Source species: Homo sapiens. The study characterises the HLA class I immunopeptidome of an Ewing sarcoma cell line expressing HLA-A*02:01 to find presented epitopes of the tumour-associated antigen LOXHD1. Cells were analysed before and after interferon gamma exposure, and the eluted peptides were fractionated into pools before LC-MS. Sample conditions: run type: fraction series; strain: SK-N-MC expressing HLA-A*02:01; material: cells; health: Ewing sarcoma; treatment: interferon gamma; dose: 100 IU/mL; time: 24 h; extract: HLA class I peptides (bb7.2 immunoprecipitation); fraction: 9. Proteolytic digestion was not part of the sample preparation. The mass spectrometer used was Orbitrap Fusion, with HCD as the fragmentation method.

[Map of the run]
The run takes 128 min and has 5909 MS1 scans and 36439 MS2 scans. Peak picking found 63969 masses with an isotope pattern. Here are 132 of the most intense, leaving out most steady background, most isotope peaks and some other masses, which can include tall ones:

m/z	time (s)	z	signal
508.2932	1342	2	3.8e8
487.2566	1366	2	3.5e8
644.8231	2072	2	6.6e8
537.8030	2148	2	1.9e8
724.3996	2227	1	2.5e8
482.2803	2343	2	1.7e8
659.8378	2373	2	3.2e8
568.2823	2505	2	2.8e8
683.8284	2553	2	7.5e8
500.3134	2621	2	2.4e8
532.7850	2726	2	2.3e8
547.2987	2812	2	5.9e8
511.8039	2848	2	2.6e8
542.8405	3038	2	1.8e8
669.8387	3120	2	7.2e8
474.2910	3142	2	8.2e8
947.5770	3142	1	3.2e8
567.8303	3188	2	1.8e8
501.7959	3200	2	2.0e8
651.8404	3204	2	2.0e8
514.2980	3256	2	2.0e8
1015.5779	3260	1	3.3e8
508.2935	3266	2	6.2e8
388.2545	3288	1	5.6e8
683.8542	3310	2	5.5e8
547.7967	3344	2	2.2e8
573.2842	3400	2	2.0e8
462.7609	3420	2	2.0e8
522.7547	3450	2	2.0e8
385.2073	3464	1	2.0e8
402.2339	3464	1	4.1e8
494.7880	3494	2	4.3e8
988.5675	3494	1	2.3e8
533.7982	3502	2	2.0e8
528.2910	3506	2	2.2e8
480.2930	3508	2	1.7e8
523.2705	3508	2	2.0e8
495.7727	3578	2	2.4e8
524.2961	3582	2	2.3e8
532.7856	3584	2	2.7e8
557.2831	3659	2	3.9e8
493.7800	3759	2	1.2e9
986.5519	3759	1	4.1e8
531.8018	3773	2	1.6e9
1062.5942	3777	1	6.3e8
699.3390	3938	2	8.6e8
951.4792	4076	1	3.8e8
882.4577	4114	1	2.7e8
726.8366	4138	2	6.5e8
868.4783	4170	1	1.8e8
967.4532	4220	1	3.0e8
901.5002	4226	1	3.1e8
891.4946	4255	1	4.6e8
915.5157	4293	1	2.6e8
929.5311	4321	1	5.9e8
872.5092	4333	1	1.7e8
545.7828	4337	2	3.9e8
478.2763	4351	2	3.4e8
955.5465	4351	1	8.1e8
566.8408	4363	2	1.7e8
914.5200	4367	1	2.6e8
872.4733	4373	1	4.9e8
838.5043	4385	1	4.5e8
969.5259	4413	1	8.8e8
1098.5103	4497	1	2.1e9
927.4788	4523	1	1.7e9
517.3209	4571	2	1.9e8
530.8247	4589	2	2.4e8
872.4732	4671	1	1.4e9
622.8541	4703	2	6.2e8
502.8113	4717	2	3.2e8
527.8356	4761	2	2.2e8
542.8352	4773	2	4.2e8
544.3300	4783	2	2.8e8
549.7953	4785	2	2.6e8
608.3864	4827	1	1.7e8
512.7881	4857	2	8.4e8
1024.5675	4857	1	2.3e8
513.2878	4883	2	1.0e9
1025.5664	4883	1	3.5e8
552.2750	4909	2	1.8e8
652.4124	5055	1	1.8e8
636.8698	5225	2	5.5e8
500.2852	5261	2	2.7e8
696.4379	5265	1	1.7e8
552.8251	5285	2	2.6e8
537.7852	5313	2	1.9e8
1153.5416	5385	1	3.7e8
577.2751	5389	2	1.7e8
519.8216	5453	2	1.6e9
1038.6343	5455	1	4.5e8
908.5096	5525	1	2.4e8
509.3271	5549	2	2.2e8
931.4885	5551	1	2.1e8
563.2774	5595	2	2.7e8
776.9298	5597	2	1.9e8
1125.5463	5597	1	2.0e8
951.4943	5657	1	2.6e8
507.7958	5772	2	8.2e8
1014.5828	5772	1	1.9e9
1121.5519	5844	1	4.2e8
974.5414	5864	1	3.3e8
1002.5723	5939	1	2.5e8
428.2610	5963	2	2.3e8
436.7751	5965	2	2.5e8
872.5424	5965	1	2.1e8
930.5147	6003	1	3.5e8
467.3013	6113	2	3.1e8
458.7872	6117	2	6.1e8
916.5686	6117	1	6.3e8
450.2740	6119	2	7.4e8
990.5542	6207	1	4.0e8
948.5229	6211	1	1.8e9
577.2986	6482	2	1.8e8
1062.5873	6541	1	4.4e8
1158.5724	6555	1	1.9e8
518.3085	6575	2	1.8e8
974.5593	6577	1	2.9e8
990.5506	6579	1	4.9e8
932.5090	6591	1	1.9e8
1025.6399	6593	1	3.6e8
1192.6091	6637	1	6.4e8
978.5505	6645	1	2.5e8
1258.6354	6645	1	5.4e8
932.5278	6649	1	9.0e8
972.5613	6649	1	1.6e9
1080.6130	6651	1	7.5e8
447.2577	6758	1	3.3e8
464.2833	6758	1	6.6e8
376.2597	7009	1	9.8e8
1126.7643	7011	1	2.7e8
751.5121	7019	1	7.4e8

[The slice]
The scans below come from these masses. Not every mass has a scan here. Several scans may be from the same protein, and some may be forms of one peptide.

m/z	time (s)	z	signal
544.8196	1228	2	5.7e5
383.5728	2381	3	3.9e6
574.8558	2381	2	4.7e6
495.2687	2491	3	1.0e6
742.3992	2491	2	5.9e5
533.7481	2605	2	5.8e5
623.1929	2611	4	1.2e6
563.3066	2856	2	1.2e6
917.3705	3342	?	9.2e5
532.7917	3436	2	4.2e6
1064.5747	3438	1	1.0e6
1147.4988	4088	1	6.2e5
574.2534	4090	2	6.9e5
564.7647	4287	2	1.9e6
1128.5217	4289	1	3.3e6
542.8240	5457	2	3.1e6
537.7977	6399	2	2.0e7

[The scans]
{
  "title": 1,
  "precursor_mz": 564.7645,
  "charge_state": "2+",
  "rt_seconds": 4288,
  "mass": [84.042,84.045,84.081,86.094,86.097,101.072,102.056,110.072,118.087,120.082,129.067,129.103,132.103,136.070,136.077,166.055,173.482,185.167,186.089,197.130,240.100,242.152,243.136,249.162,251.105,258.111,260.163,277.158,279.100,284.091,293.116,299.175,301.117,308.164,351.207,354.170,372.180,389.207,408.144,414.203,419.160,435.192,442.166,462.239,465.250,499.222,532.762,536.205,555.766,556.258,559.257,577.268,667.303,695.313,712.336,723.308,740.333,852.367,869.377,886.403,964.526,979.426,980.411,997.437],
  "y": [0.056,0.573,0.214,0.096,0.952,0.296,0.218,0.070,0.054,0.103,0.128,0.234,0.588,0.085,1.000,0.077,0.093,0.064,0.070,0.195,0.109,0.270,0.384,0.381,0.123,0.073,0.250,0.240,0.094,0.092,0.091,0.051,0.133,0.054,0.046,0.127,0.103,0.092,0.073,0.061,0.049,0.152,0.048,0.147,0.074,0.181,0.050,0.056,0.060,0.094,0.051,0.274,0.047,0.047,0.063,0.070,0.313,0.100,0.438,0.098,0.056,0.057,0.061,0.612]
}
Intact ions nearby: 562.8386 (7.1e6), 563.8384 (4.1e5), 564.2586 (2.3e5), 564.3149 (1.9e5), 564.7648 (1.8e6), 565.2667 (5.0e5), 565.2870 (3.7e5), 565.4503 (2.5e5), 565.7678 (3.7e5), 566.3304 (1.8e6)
Fragment matches: y(1) (132.103) | y(2) (260.163) | y(3) (389.207) | y(5) (667.303) | b(2) (277.158) | b(4) (462.239) | b(5) (577.268) | b(6) (740.333) | b(7) (869.377) | b(8) (997.437) | y(2)-H2O (242.152) | y(2)-NH3 (243.136) | y(3)-NH3 (372.180) | b(5)-H2O (559.257) | b(6)-NH3 (723.308) | b(8)-H2O (979.426) | b(8)-NH3 (980.411) | a(2) (249.162) | a(6) (712.336) | precursor-H2O++ (555.766) | precursor-NH3++ (556.258) | internal GQ (186.089) | internal EQ-H2O (240.100) | internal DY-CO (251.105) | internal EQ (258.111) | internal DY (279.100) | internal YE (293.116) | internal LGQ (299.175) | internal GQD (301.117) | internal DYE (408.144) | internal LGQD (414.203) | internal QDYE (536.205) | E-H2O immonium (84.045) | L/I immonium (86.097) | Q immonium (101.072) | E immonium (102.056) | Y immonium (136.077)
Leading candidate: YLGQDYEQL - very strong, 99%
Protein: Calpain-1 catalytic subunit (CAPN1, P07384)

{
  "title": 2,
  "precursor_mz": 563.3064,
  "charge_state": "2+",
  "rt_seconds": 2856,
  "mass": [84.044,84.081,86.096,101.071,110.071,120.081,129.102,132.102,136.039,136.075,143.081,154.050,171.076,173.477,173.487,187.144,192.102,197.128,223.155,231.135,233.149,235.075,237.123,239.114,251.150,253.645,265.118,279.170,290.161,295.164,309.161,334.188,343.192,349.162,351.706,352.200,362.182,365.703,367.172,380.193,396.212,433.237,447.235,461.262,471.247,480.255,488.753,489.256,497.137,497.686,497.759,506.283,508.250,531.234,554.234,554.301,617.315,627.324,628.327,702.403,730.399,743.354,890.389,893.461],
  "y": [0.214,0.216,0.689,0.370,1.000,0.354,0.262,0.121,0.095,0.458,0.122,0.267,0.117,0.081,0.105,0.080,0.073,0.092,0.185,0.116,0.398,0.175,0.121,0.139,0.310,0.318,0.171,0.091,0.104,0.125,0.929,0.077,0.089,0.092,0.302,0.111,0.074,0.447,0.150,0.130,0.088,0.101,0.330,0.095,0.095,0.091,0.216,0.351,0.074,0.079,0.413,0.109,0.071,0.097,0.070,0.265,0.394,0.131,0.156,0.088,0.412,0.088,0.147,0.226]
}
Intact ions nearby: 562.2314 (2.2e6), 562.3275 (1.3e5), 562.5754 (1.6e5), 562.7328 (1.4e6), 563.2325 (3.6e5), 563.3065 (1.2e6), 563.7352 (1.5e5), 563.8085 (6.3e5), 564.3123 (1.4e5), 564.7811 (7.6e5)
Fragment matches: y(1) (132.102) | y(2) (233.149) | y(3) (396.212) | b(2) (251.150) | b(3) (352.200) | b(4) (489.256) | b(5) (617.315) | b(5)++ (309.161) | b(6) (730.399) | b(6)++ (365.703) | b(7) (893.461) | b(7)++ (447.235) | b(8)++ (497.759) | b(3)-H2O (334.188) | b(4)-H2O (471.247) | b(8)-H2O++ (488.753) | a(2) (223.155) | a(4) (461.262) | a(6) (702.403) | precursor-H2O++ (554.301) | internal YT-CO (237.123) | internal TH (239.114) | internal YT (265.118) | internal THQ-H2O (349.162) | internal THQ (367.172) | internal LTHQ (480.255) | Q-NH3 immonium (84.044) | L/I immonium (86.096) | Q immonium (101.071) | H immonium (110.071) | Y immonium (136.075)
Leading candidate: HLTHQIYTL - very strong, 99%
Protein: 4-hydroxybenzoate polyprenyltransferase, mitochondrial (COQ2, Q96H96)

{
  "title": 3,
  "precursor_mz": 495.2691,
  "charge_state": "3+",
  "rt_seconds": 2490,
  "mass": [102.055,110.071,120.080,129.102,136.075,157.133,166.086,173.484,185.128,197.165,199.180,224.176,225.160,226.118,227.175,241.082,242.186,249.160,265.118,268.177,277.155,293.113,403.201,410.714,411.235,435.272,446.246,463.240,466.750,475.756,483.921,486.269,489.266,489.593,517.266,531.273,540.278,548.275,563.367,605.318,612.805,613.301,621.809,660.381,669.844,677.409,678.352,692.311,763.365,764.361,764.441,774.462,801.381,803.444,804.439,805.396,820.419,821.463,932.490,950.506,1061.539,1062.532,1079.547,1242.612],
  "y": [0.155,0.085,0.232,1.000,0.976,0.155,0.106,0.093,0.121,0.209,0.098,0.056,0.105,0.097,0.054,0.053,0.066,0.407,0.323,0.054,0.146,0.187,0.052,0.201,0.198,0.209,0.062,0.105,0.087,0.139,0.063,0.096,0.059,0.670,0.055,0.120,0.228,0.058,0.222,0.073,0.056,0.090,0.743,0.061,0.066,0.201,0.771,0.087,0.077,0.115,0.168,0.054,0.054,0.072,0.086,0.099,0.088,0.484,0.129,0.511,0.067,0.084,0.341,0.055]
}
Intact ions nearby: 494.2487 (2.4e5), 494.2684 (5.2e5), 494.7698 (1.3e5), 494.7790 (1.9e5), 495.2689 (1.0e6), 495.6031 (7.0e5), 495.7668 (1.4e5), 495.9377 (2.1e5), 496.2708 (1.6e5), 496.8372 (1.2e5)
Fragment matches: y(1) (166.086) | y(3) (435.272) | y(4) (563.367) | y(5) (677.409) | y(6) (764.441) | y(7) (821.463) | y(7)++ (411.235) | y(8) (950.506) | y(8)++ (475.756) | y(9) (1079.547) | y(9)++ (540.278) | y(10) (1242.612) | y(10)++ (621.809) | y(11)++ (678.352) | b(2) (242.186) | y(5)-NH3 (660.381) | y(7)-NH3 (804.439) | y(8)-H2O (932.490) | y(8)-H2O++ (466.750) | y(9)-H2O (1061.539) | y(9)-H2O++ (531.273) | y(10)-H2O++ (612.805) | y(10)-NH3++ (613.301) | y(11)-NH3++ (669.844) | b(2)-H2O (224.176) | b(2)-NH3 (225.160) | b(4)-NH3 (517.266) | precursor-H2O+++ (489.266) | precursor-NH3+++ (489.593) | internal LY-CO (249.160) | internal YE-CO (265.118) | internal LY (277.155) | internal YE (293.113) | E immonium (102.055) | F immonium (120.080) | Y immonium (136.075) | y(9)-H2O 13C (1062.532)
Leading candidate: KLYEEGSNKRLF - very strong, 99%
Protein: Proteasome subunit alpha type-3 (PSMA3, P25788)

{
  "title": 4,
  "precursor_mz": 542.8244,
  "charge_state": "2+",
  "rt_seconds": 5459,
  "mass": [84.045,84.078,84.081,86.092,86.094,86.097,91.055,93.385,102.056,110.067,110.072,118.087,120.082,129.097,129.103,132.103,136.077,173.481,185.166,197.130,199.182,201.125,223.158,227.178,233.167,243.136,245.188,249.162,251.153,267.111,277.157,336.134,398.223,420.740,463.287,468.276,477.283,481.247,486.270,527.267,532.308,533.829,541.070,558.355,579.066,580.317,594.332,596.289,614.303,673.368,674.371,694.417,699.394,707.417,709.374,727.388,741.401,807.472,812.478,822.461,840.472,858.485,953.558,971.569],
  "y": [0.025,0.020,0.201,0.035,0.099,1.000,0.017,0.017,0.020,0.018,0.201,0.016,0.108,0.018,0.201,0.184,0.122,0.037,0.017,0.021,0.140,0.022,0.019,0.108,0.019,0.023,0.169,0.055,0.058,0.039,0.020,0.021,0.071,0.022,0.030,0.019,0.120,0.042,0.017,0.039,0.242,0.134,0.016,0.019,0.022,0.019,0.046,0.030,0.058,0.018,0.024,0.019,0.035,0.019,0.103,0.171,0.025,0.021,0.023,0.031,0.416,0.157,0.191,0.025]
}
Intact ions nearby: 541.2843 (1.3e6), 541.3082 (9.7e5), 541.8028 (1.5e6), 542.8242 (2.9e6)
Fragment matches: y(1) (132.103) | y(2) (245.188) | b(3) (398.223) | b(4) (527.267) | b(5) (614.303) | b(6) (727.388) | b(7) (840.472) | b(7)++ (420.740) | b(8) (953.558) | b(8)++ (477.283) | y(2)-H2O (227.178) | b(5)-H2O (596.289) | b(6)-H2O (709.374) | b(7)-H2O (822.461) | b(8)-H2O++ (468.276) | a(2) (233.167) | a(6) (699.394) | a(7) (812.478) | precursor-H2O++ (533.829) | internal SL (201.125) | internal LH-CO (223.158) | internal LH (251.153) | internal HE (267.111) | E-H2O immonium (84.045) | L/I immonium (86.097) | E immonium (102.056) | H immonium (110.072) | F immonium (120.082)
Leading candidate: FLHESLILL - very strong, 99%
Protein: Bridge-like lipid transfer protein family member 3B (BLTP3B, A0JNW5)

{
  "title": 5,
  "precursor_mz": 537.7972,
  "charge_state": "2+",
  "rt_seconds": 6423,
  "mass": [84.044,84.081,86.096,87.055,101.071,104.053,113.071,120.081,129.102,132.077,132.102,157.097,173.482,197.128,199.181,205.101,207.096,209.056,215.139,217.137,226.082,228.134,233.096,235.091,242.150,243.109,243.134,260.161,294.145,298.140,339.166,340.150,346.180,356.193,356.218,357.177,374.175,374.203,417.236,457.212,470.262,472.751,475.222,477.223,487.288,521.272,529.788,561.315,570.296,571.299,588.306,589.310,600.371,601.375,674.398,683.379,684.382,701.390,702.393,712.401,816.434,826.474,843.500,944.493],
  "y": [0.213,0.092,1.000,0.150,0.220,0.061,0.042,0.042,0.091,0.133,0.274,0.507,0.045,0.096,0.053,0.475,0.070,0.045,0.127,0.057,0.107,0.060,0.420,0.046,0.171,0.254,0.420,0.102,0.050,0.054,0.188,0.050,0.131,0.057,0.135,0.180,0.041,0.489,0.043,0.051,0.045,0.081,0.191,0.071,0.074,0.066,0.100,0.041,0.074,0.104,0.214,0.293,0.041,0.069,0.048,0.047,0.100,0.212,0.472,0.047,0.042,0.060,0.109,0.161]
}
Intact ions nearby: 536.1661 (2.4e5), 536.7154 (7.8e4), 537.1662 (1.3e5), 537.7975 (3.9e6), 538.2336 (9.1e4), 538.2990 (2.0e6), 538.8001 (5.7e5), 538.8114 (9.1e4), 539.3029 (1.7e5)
Fragment matches: y(1) (132.102) | y(2) (260.161) | y(3) (374.203) | y(4) (487.288) | y(5) (600.371) | b(2) (233.096) | b(3) (346.180) | b(4) (475.222) | b(5) (588.306) | b(6) (701.390) | y(2)-H2O (242.150) | y(2)-NH3 (243.134) | y(3)-H2O (356.193) | y(3)-NH3 (357.177) | y(4)-NH3 (470.262) | b(4)-H2O (457.212) | b(5)-H2O (570.296) | b(6)-H2O (683.379) | a(2) (205.101) | internal LN (228.134) | internal NQ (243.109) | internal LEL (356.218) | internal MLE (374.175) | E-H2O immonium (84.044) | L/I immonium (86.096) | N immonium (87.055) | Q immonium (101.071) | M immonium (104.053)
Leading candidate: TMLELLNQL - moderate, 70%; alternatively TMLELINQL - very weak, 25%
Leucine and isoleucine cannot be told apart here.
Protein: 26S proteasome regulatory subunit 6A (PSMC3, P17980) (or a close relative)

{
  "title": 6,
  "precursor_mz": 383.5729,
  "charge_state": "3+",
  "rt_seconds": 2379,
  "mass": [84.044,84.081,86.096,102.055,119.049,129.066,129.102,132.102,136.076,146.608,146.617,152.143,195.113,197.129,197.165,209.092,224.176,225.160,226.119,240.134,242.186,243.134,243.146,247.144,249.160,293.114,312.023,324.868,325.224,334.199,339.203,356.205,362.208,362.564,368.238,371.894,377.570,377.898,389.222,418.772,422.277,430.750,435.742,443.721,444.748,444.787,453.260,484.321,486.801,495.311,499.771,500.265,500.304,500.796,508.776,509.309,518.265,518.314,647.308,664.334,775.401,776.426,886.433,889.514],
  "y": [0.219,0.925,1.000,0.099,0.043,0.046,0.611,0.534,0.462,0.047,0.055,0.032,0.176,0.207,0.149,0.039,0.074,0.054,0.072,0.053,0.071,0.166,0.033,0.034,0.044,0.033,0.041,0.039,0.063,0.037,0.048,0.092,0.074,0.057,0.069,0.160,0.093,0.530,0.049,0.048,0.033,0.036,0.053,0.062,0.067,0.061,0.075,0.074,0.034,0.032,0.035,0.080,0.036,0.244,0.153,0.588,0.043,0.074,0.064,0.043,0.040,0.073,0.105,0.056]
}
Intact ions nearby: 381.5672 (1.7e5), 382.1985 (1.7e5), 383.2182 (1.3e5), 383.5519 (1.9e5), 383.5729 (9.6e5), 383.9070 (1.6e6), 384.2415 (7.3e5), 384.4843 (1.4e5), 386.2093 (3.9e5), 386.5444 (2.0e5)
Fragment matches: y(1) (132.102) | b(2) (242.186) | b(4) (484.321) | b(7)++ (444.787) | b(8)++ (509.309) | y(2)-H2O (243.134) | y(7)-H2O (889.514) | b(2)-H2O (224.176) | b(2)-NH3 (225.160) | b(3)-NH3 (339.203) | b(8)-H2O++ (500.304) | b(8)-NH3++ (500.796) | precursor-H2O+++ (377.570) | precursor-NH3+++ (377.898) | internal NK (243.146) | internal YE (293.114) | E-H2O immonium (84.044) | K-NH3 immonium (84.081) | L/I immonium (86.096) | E immonium (102.055) | Y immonium (136.076)
Leading candidate: KLNKKLYEL - very strong, 98%
Protein: Calpain-1 catalytic subunit (CAPN1, P07384)

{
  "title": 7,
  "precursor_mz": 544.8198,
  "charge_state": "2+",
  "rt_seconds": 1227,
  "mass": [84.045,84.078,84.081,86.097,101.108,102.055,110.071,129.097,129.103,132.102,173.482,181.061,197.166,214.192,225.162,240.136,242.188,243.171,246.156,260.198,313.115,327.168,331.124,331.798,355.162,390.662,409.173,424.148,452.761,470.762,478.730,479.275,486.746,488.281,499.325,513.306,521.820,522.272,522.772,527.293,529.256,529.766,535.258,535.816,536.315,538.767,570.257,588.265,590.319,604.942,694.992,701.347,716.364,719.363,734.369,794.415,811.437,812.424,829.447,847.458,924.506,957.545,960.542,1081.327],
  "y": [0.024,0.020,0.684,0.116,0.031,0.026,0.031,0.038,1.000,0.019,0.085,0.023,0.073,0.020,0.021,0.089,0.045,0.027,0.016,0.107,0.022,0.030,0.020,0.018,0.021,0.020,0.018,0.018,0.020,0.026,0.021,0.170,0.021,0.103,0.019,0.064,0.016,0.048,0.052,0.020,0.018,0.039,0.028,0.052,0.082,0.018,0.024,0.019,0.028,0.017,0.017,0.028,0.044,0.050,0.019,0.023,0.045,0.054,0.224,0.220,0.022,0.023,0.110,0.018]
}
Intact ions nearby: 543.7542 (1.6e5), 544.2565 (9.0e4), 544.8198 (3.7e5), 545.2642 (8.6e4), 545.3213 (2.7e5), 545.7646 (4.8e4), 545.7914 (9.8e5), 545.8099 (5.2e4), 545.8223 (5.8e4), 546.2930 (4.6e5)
Fragment matches: y(1) (132.102) | y(2) (260.198) | y(5) (590.319) | y(6) (719.363) | y(7) (847.458) | y(8) (960.542) | b(2) (242.188) | b(4) (499.325) | b(7) (829.447) | b(8) (957.545) | b(8)++ (479.275) | y(2)-NH3 (243.171) | y(6)-H2O (701.347) | b(2)-NH3 (225.162) | b(7)-H2O (811.437) | b(7)-NH3 (812.424) | b(8)-NH3++ (470.762) | a(1) (101.108) | a(2) (214.192) | precursor-H2O++ (535.816) | precursor-NH3++ (536.315) | E-H2O immonium (84.045) | K-NH3 immonium (84.081) | L/I immonium (86.097) | E immonium (102.055)
Leading candidate: KIKENSEKI - very strong, 99%
Protein: 26S proteasome regulatory subunit 6A (PSMC3, P17980)

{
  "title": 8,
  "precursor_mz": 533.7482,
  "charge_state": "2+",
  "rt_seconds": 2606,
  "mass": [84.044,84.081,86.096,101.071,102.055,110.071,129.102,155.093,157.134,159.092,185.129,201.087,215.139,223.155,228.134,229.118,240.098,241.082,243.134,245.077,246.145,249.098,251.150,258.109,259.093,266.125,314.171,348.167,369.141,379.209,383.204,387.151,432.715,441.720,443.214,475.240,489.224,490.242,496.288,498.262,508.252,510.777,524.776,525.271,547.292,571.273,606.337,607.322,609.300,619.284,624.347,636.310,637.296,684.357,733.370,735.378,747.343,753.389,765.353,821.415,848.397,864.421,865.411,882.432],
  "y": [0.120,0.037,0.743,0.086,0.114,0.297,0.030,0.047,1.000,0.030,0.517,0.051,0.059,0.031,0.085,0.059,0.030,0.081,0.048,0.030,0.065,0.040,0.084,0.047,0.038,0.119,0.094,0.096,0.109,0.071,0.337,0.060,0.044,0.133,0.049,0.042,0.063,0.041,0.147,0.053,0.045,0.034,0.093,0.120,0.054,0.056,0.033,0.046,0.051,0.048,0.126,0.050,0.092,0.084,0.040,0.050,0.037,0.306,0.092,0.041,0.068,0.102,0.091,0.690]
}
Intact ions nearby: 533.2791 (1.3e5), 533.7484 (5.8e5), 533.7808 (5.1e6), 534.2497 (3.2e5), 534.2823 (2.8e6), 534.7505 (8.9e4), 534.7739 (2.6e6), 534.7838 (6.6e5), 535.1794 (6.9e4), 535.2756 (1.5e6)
Fragment matches: b(5) (547.292) | b(6) (733.370) | b(7) (848.397) | b(8)++ (489.224) | y(2)-H2O (201.087) | E-H2O immonium (84.044) | K-NH3 immonium (84.081) | E immonium (102.055) | W immonium (159.092)
Leading candidate: KM(ox)ATVWDEA - strong, 90%
Protein: 26S proteasome regulatory subunit 6A (PSMC3, P17980)
Probably mixed in: ALEEQLHQV/2 at m/z 533.78, with b(2) (185.129) | y(2) (246.145) | b(3) (314.171) | y(3) (383.204) | b(4) (443.214) | y(4) (496.288) | b(5) (571.273) | y(5) (624.347) | b(6) (684.357) | y(6) (753.389) | b(7) (821.415) | y(7) (882.432)

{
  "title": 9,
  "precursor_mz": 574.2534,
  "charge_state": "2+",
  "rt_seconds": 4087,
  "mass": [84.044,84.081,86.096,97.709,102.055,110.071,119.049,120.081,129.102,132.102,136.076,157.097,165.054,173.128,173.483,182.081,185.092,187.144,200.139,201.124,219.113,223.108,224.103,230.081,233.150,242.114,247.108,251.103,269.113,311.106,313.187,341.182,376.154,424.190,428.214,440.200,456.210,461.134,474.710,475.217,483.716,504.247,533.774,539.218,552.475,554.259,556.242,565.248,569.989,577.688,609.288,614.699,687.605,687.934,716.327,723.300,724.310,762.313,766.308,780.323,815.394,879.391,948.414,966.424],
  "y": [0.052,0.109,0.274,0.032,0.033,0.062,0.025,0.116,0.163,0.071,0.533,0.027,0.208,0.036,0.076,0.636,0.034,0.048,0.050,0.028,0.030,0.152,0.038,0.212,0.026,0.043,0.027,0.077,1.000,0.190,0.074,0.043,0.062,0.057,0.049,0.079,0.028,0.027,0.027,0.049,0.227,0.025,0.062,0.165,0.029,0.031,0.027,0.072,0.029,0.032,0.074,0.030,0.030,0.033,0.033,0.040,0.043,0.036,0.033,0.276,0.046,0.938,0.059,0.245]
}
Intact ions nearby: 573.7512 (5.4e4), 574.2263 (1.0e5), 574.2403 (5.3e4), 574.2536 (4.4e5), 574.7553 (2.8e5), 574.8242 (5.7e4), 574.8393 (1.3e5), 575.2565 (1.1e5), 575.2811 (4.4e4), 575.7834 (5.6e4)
Fragment matches: y(1) (182.081) | y(2) (269.113) | y(6) (609.288) | y(7) (724.310) | b(2) (311.106) | b(3) (424.190) | b(4) (539.218) | b(6) (723.300) | b(7) (780.323) | b(8) (879.391) | b(9) (966.424) | y(2)-H2O (251.103) | b(2)-CH4SO (247.108) | b(4)-CH4SO (475.217) | b(7)-CH4SO (716.327) | b(7)-H2O (762.313) | b(8)-CH4SO (815.394) | b(9)-H2O (948.414) | precursor-H2O++ (565.248) | internal GV-CO (129.102) | internal GV (157.097) | internal PS (185.092) | internal PSG-H2O (224.103) | internal PSG (242.114) | internal PSGV (341.182) | internal M(ox)ID (376.154) | internal PSGVS (428.214) | L/I immonium (86.096) | Y immonium (136.076)
Leading candidate: YM(ox)IDPSGVSY - very strong, 99%
Protein: Proteasome subunit alpha type-3 (PSMA3, P25788)

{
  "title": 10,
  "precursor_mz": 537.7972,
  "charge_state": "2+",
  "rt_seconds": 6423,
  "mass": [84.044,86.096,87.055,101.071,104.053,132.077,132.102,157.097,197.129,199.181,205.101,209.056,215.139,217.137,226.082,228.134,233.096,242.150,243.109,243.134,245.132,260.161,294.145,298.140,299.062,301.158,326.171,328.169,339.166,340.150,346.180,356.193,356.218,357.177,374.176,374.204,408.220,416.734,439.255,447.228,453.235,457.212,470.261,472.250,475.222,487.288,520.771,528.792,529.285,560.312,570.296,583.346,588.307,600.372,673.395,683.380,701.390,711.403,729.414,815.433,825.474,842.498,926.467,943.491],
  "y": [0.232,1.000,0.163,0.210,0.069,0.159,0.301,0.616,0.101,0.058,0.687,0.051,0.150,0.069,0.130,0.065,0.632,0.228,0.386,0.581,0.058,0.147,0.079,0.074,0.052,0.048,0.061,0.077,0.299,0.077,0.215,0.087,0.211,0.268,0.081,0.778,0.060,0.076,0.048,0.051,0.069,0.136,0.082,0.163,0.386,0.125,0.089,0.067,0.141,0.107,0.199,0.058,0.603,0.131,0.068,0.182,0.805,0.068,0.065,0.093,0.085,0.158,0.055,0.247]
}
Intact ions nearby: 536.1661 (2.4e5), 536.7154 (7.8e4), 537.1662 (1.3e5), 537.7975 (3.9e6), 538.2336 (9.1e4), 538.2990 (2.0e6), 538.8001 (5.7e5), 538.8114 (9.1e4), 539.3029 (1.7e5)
Fragment matches: y(1) (132.102) | y(2) (260.161) | y(3) (374.204) | y(4) (487.288) | y(5) (600.372) | y(6) (729.414) | y(7) (842.498) | b(2) (233.096) | b(3) (346.180) | b(4) (475.222) | b(5) (588.307) | b(6) (701.390) | b(7) (815.433) | b(8) (943.491) | y(2)-H2O (242.150) | y(2)-NH3 (243.134) | y(3)-H2O (356.193) | y(3)-NH3 (357.177) | y(4)-NH3 (470.261) | y(5)-NH3 (583.346) | y(6)-H2O (711.403) | y(7)-NH3 (825.474) | b(3)-H2O (328.169) | b(4)-H2O (457.212) | b(5)-H2O (570.296) | b(6)-H2O (683.380) | b(8)-NH3 (926.467) | a(2) (205.101) | a(4) (447.228) | a(5) (560.312) | a(6) (673.395) | precursor-H2O++ (528.792) | precursor-NH3++ (529.285) | internal ML-CO (217.137) | internal LN (228.134) | internal NQ (243.109) | internal ML (245.132) | internal LEL (356.218) | internal MLE (374.176) | E-H2O immonium (84.044) | L/I immonium (86.096) | N immonium (87.055) | Q immonium (101.071) | M immonium (104.053)
Leading candidate: TMLELLNQL - moderate, 70%; alternatively TMLELINQL - very weak, 25%
Leucine and isoleucine cannot be told apart here.
Protein: 26S proteasome regulatory subunit 6A (PSMC3, P17980) (or a close relative)

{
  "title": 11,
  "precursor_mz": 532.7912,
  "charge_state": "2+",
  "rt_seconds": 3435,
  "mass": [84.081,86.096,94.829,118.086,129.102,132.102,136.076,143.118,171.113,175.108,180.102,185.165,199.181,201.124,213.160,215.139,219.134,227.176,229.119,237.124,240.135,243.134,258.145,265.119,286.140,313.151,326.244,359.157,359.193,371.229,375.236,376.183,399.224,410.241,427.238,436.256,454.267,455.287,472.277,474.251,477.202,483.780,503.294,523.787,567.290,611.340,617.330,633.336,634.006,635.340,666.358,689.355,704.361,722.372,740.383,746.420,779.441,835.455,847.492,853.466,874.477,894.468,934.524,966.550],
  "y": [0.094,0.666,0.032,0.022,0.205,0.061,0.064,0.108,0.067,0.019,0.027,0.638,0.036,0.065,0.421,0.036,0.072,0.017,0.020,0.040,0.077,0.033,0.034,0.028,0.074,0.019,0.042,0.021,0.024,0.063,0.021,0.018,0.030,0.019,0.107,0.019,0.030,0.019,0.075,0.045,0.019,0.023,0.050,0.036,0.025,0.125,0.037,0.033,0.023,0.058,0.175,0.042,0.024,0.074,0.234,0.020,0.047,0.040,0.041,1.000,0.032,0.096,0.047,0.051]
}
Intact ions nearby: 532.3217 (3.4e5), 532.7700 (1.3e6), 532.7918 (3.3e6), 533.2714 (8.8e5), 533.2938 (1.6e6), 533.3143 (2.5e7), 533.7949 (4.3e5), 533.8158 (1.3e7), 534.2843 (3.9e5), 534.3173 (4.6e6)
Fragment matches: y(1) (118.086) | y(3) (375.236) | y(4) (503.294) | y(5) (666.358) | y(6) (779.441) | y(7) (894.468) | b(2) (171.113) | b(3) (286.140) | b(4) (399.224) | b(8)++ (474.251) | a(2) (143.118) | a(3) (258.145) | a(4) (371.229) | precursor-H2O++ (523.787) | L/I immonium (86.096) | Y immonium (136.076)
Leading candidate: GLDIYQTRV - strong, 95%
Protein: ER membrane protein complex subunit 1 (EMC1, Q8N766)
Probably mixed in: VIIEKTYSL/2 at m/z 533.31, with y(1) (132.102) | b(2) (213.160) | y(2) (219.134) | b(3) (326.244) | b(4) (455.287) | y(5) (611.340) | y(6) (740.383) | b(7) (847.492) | y(7) (853.466) | b(8) (934.524) | y(8) (966.550)

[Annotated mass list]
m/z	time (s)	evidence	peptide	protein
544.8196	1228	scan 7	KIKENSEKI	PSMC3
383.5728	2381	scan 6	KLNKKLYEL	CAPN1
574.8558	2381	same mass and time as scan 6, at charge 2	KLNKKLYEL	CAPN1
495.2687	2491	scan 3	KLYEEGSNKRLF	PSMA3
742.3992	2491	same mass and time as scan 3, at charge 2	KLYEEGSNKRLF	PSMA3
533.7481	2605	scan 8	KM(ox)ATVWDEA	PSMC3
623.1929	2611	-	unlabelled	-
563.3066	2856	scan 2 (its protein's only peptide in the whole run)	HLTHQIYTL	COQ2 (rests on one peptide)
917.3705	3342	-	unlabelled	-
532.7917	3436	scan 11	GLDIYQTRV	EMC1
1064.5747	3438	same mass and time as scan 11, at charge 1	GLDIYQTRV	EMC1
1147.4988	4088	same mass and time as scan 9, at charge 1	YM(ox)IDPSGVSY	PSMA3
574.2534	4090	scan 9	YM(ox)IDPSGVSY	PSMA3
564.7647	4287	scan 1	YLGQDYEQL	CAPN1
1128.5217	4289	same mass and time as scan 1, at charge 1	YLGQDYEQL	CAPN1
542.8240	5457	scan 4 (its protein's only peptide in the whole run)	FLHESLILL	BLTP3B (rests on one peptide)
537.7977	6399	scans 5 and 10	TMLELLNQL (I or L uncertain)	PSMC3 (or a close relative)

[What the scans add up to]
- Scans 1 and 6: 2 peptides of Calpain-1 catalytic subunit (CAPN1, P07384). These scans cover residues 37-45 and 650-658 of its 714 residues.
- Scans 3 and 9: 2 peptides of Proteasome subunit alpha type-3 (PSMA3, P25788). These scans cover residues 57-68 and 150-159 of its 255 residues.
- Scans 5, 7, 8 and 10: 3 peptides of 26S proteasome regulatory subunit 6A (PSMC3, P17980). These scans cover residues 16-24, 72-80 and 309-317 of its 439 residues. 1 of the peptides could also come from a close relative.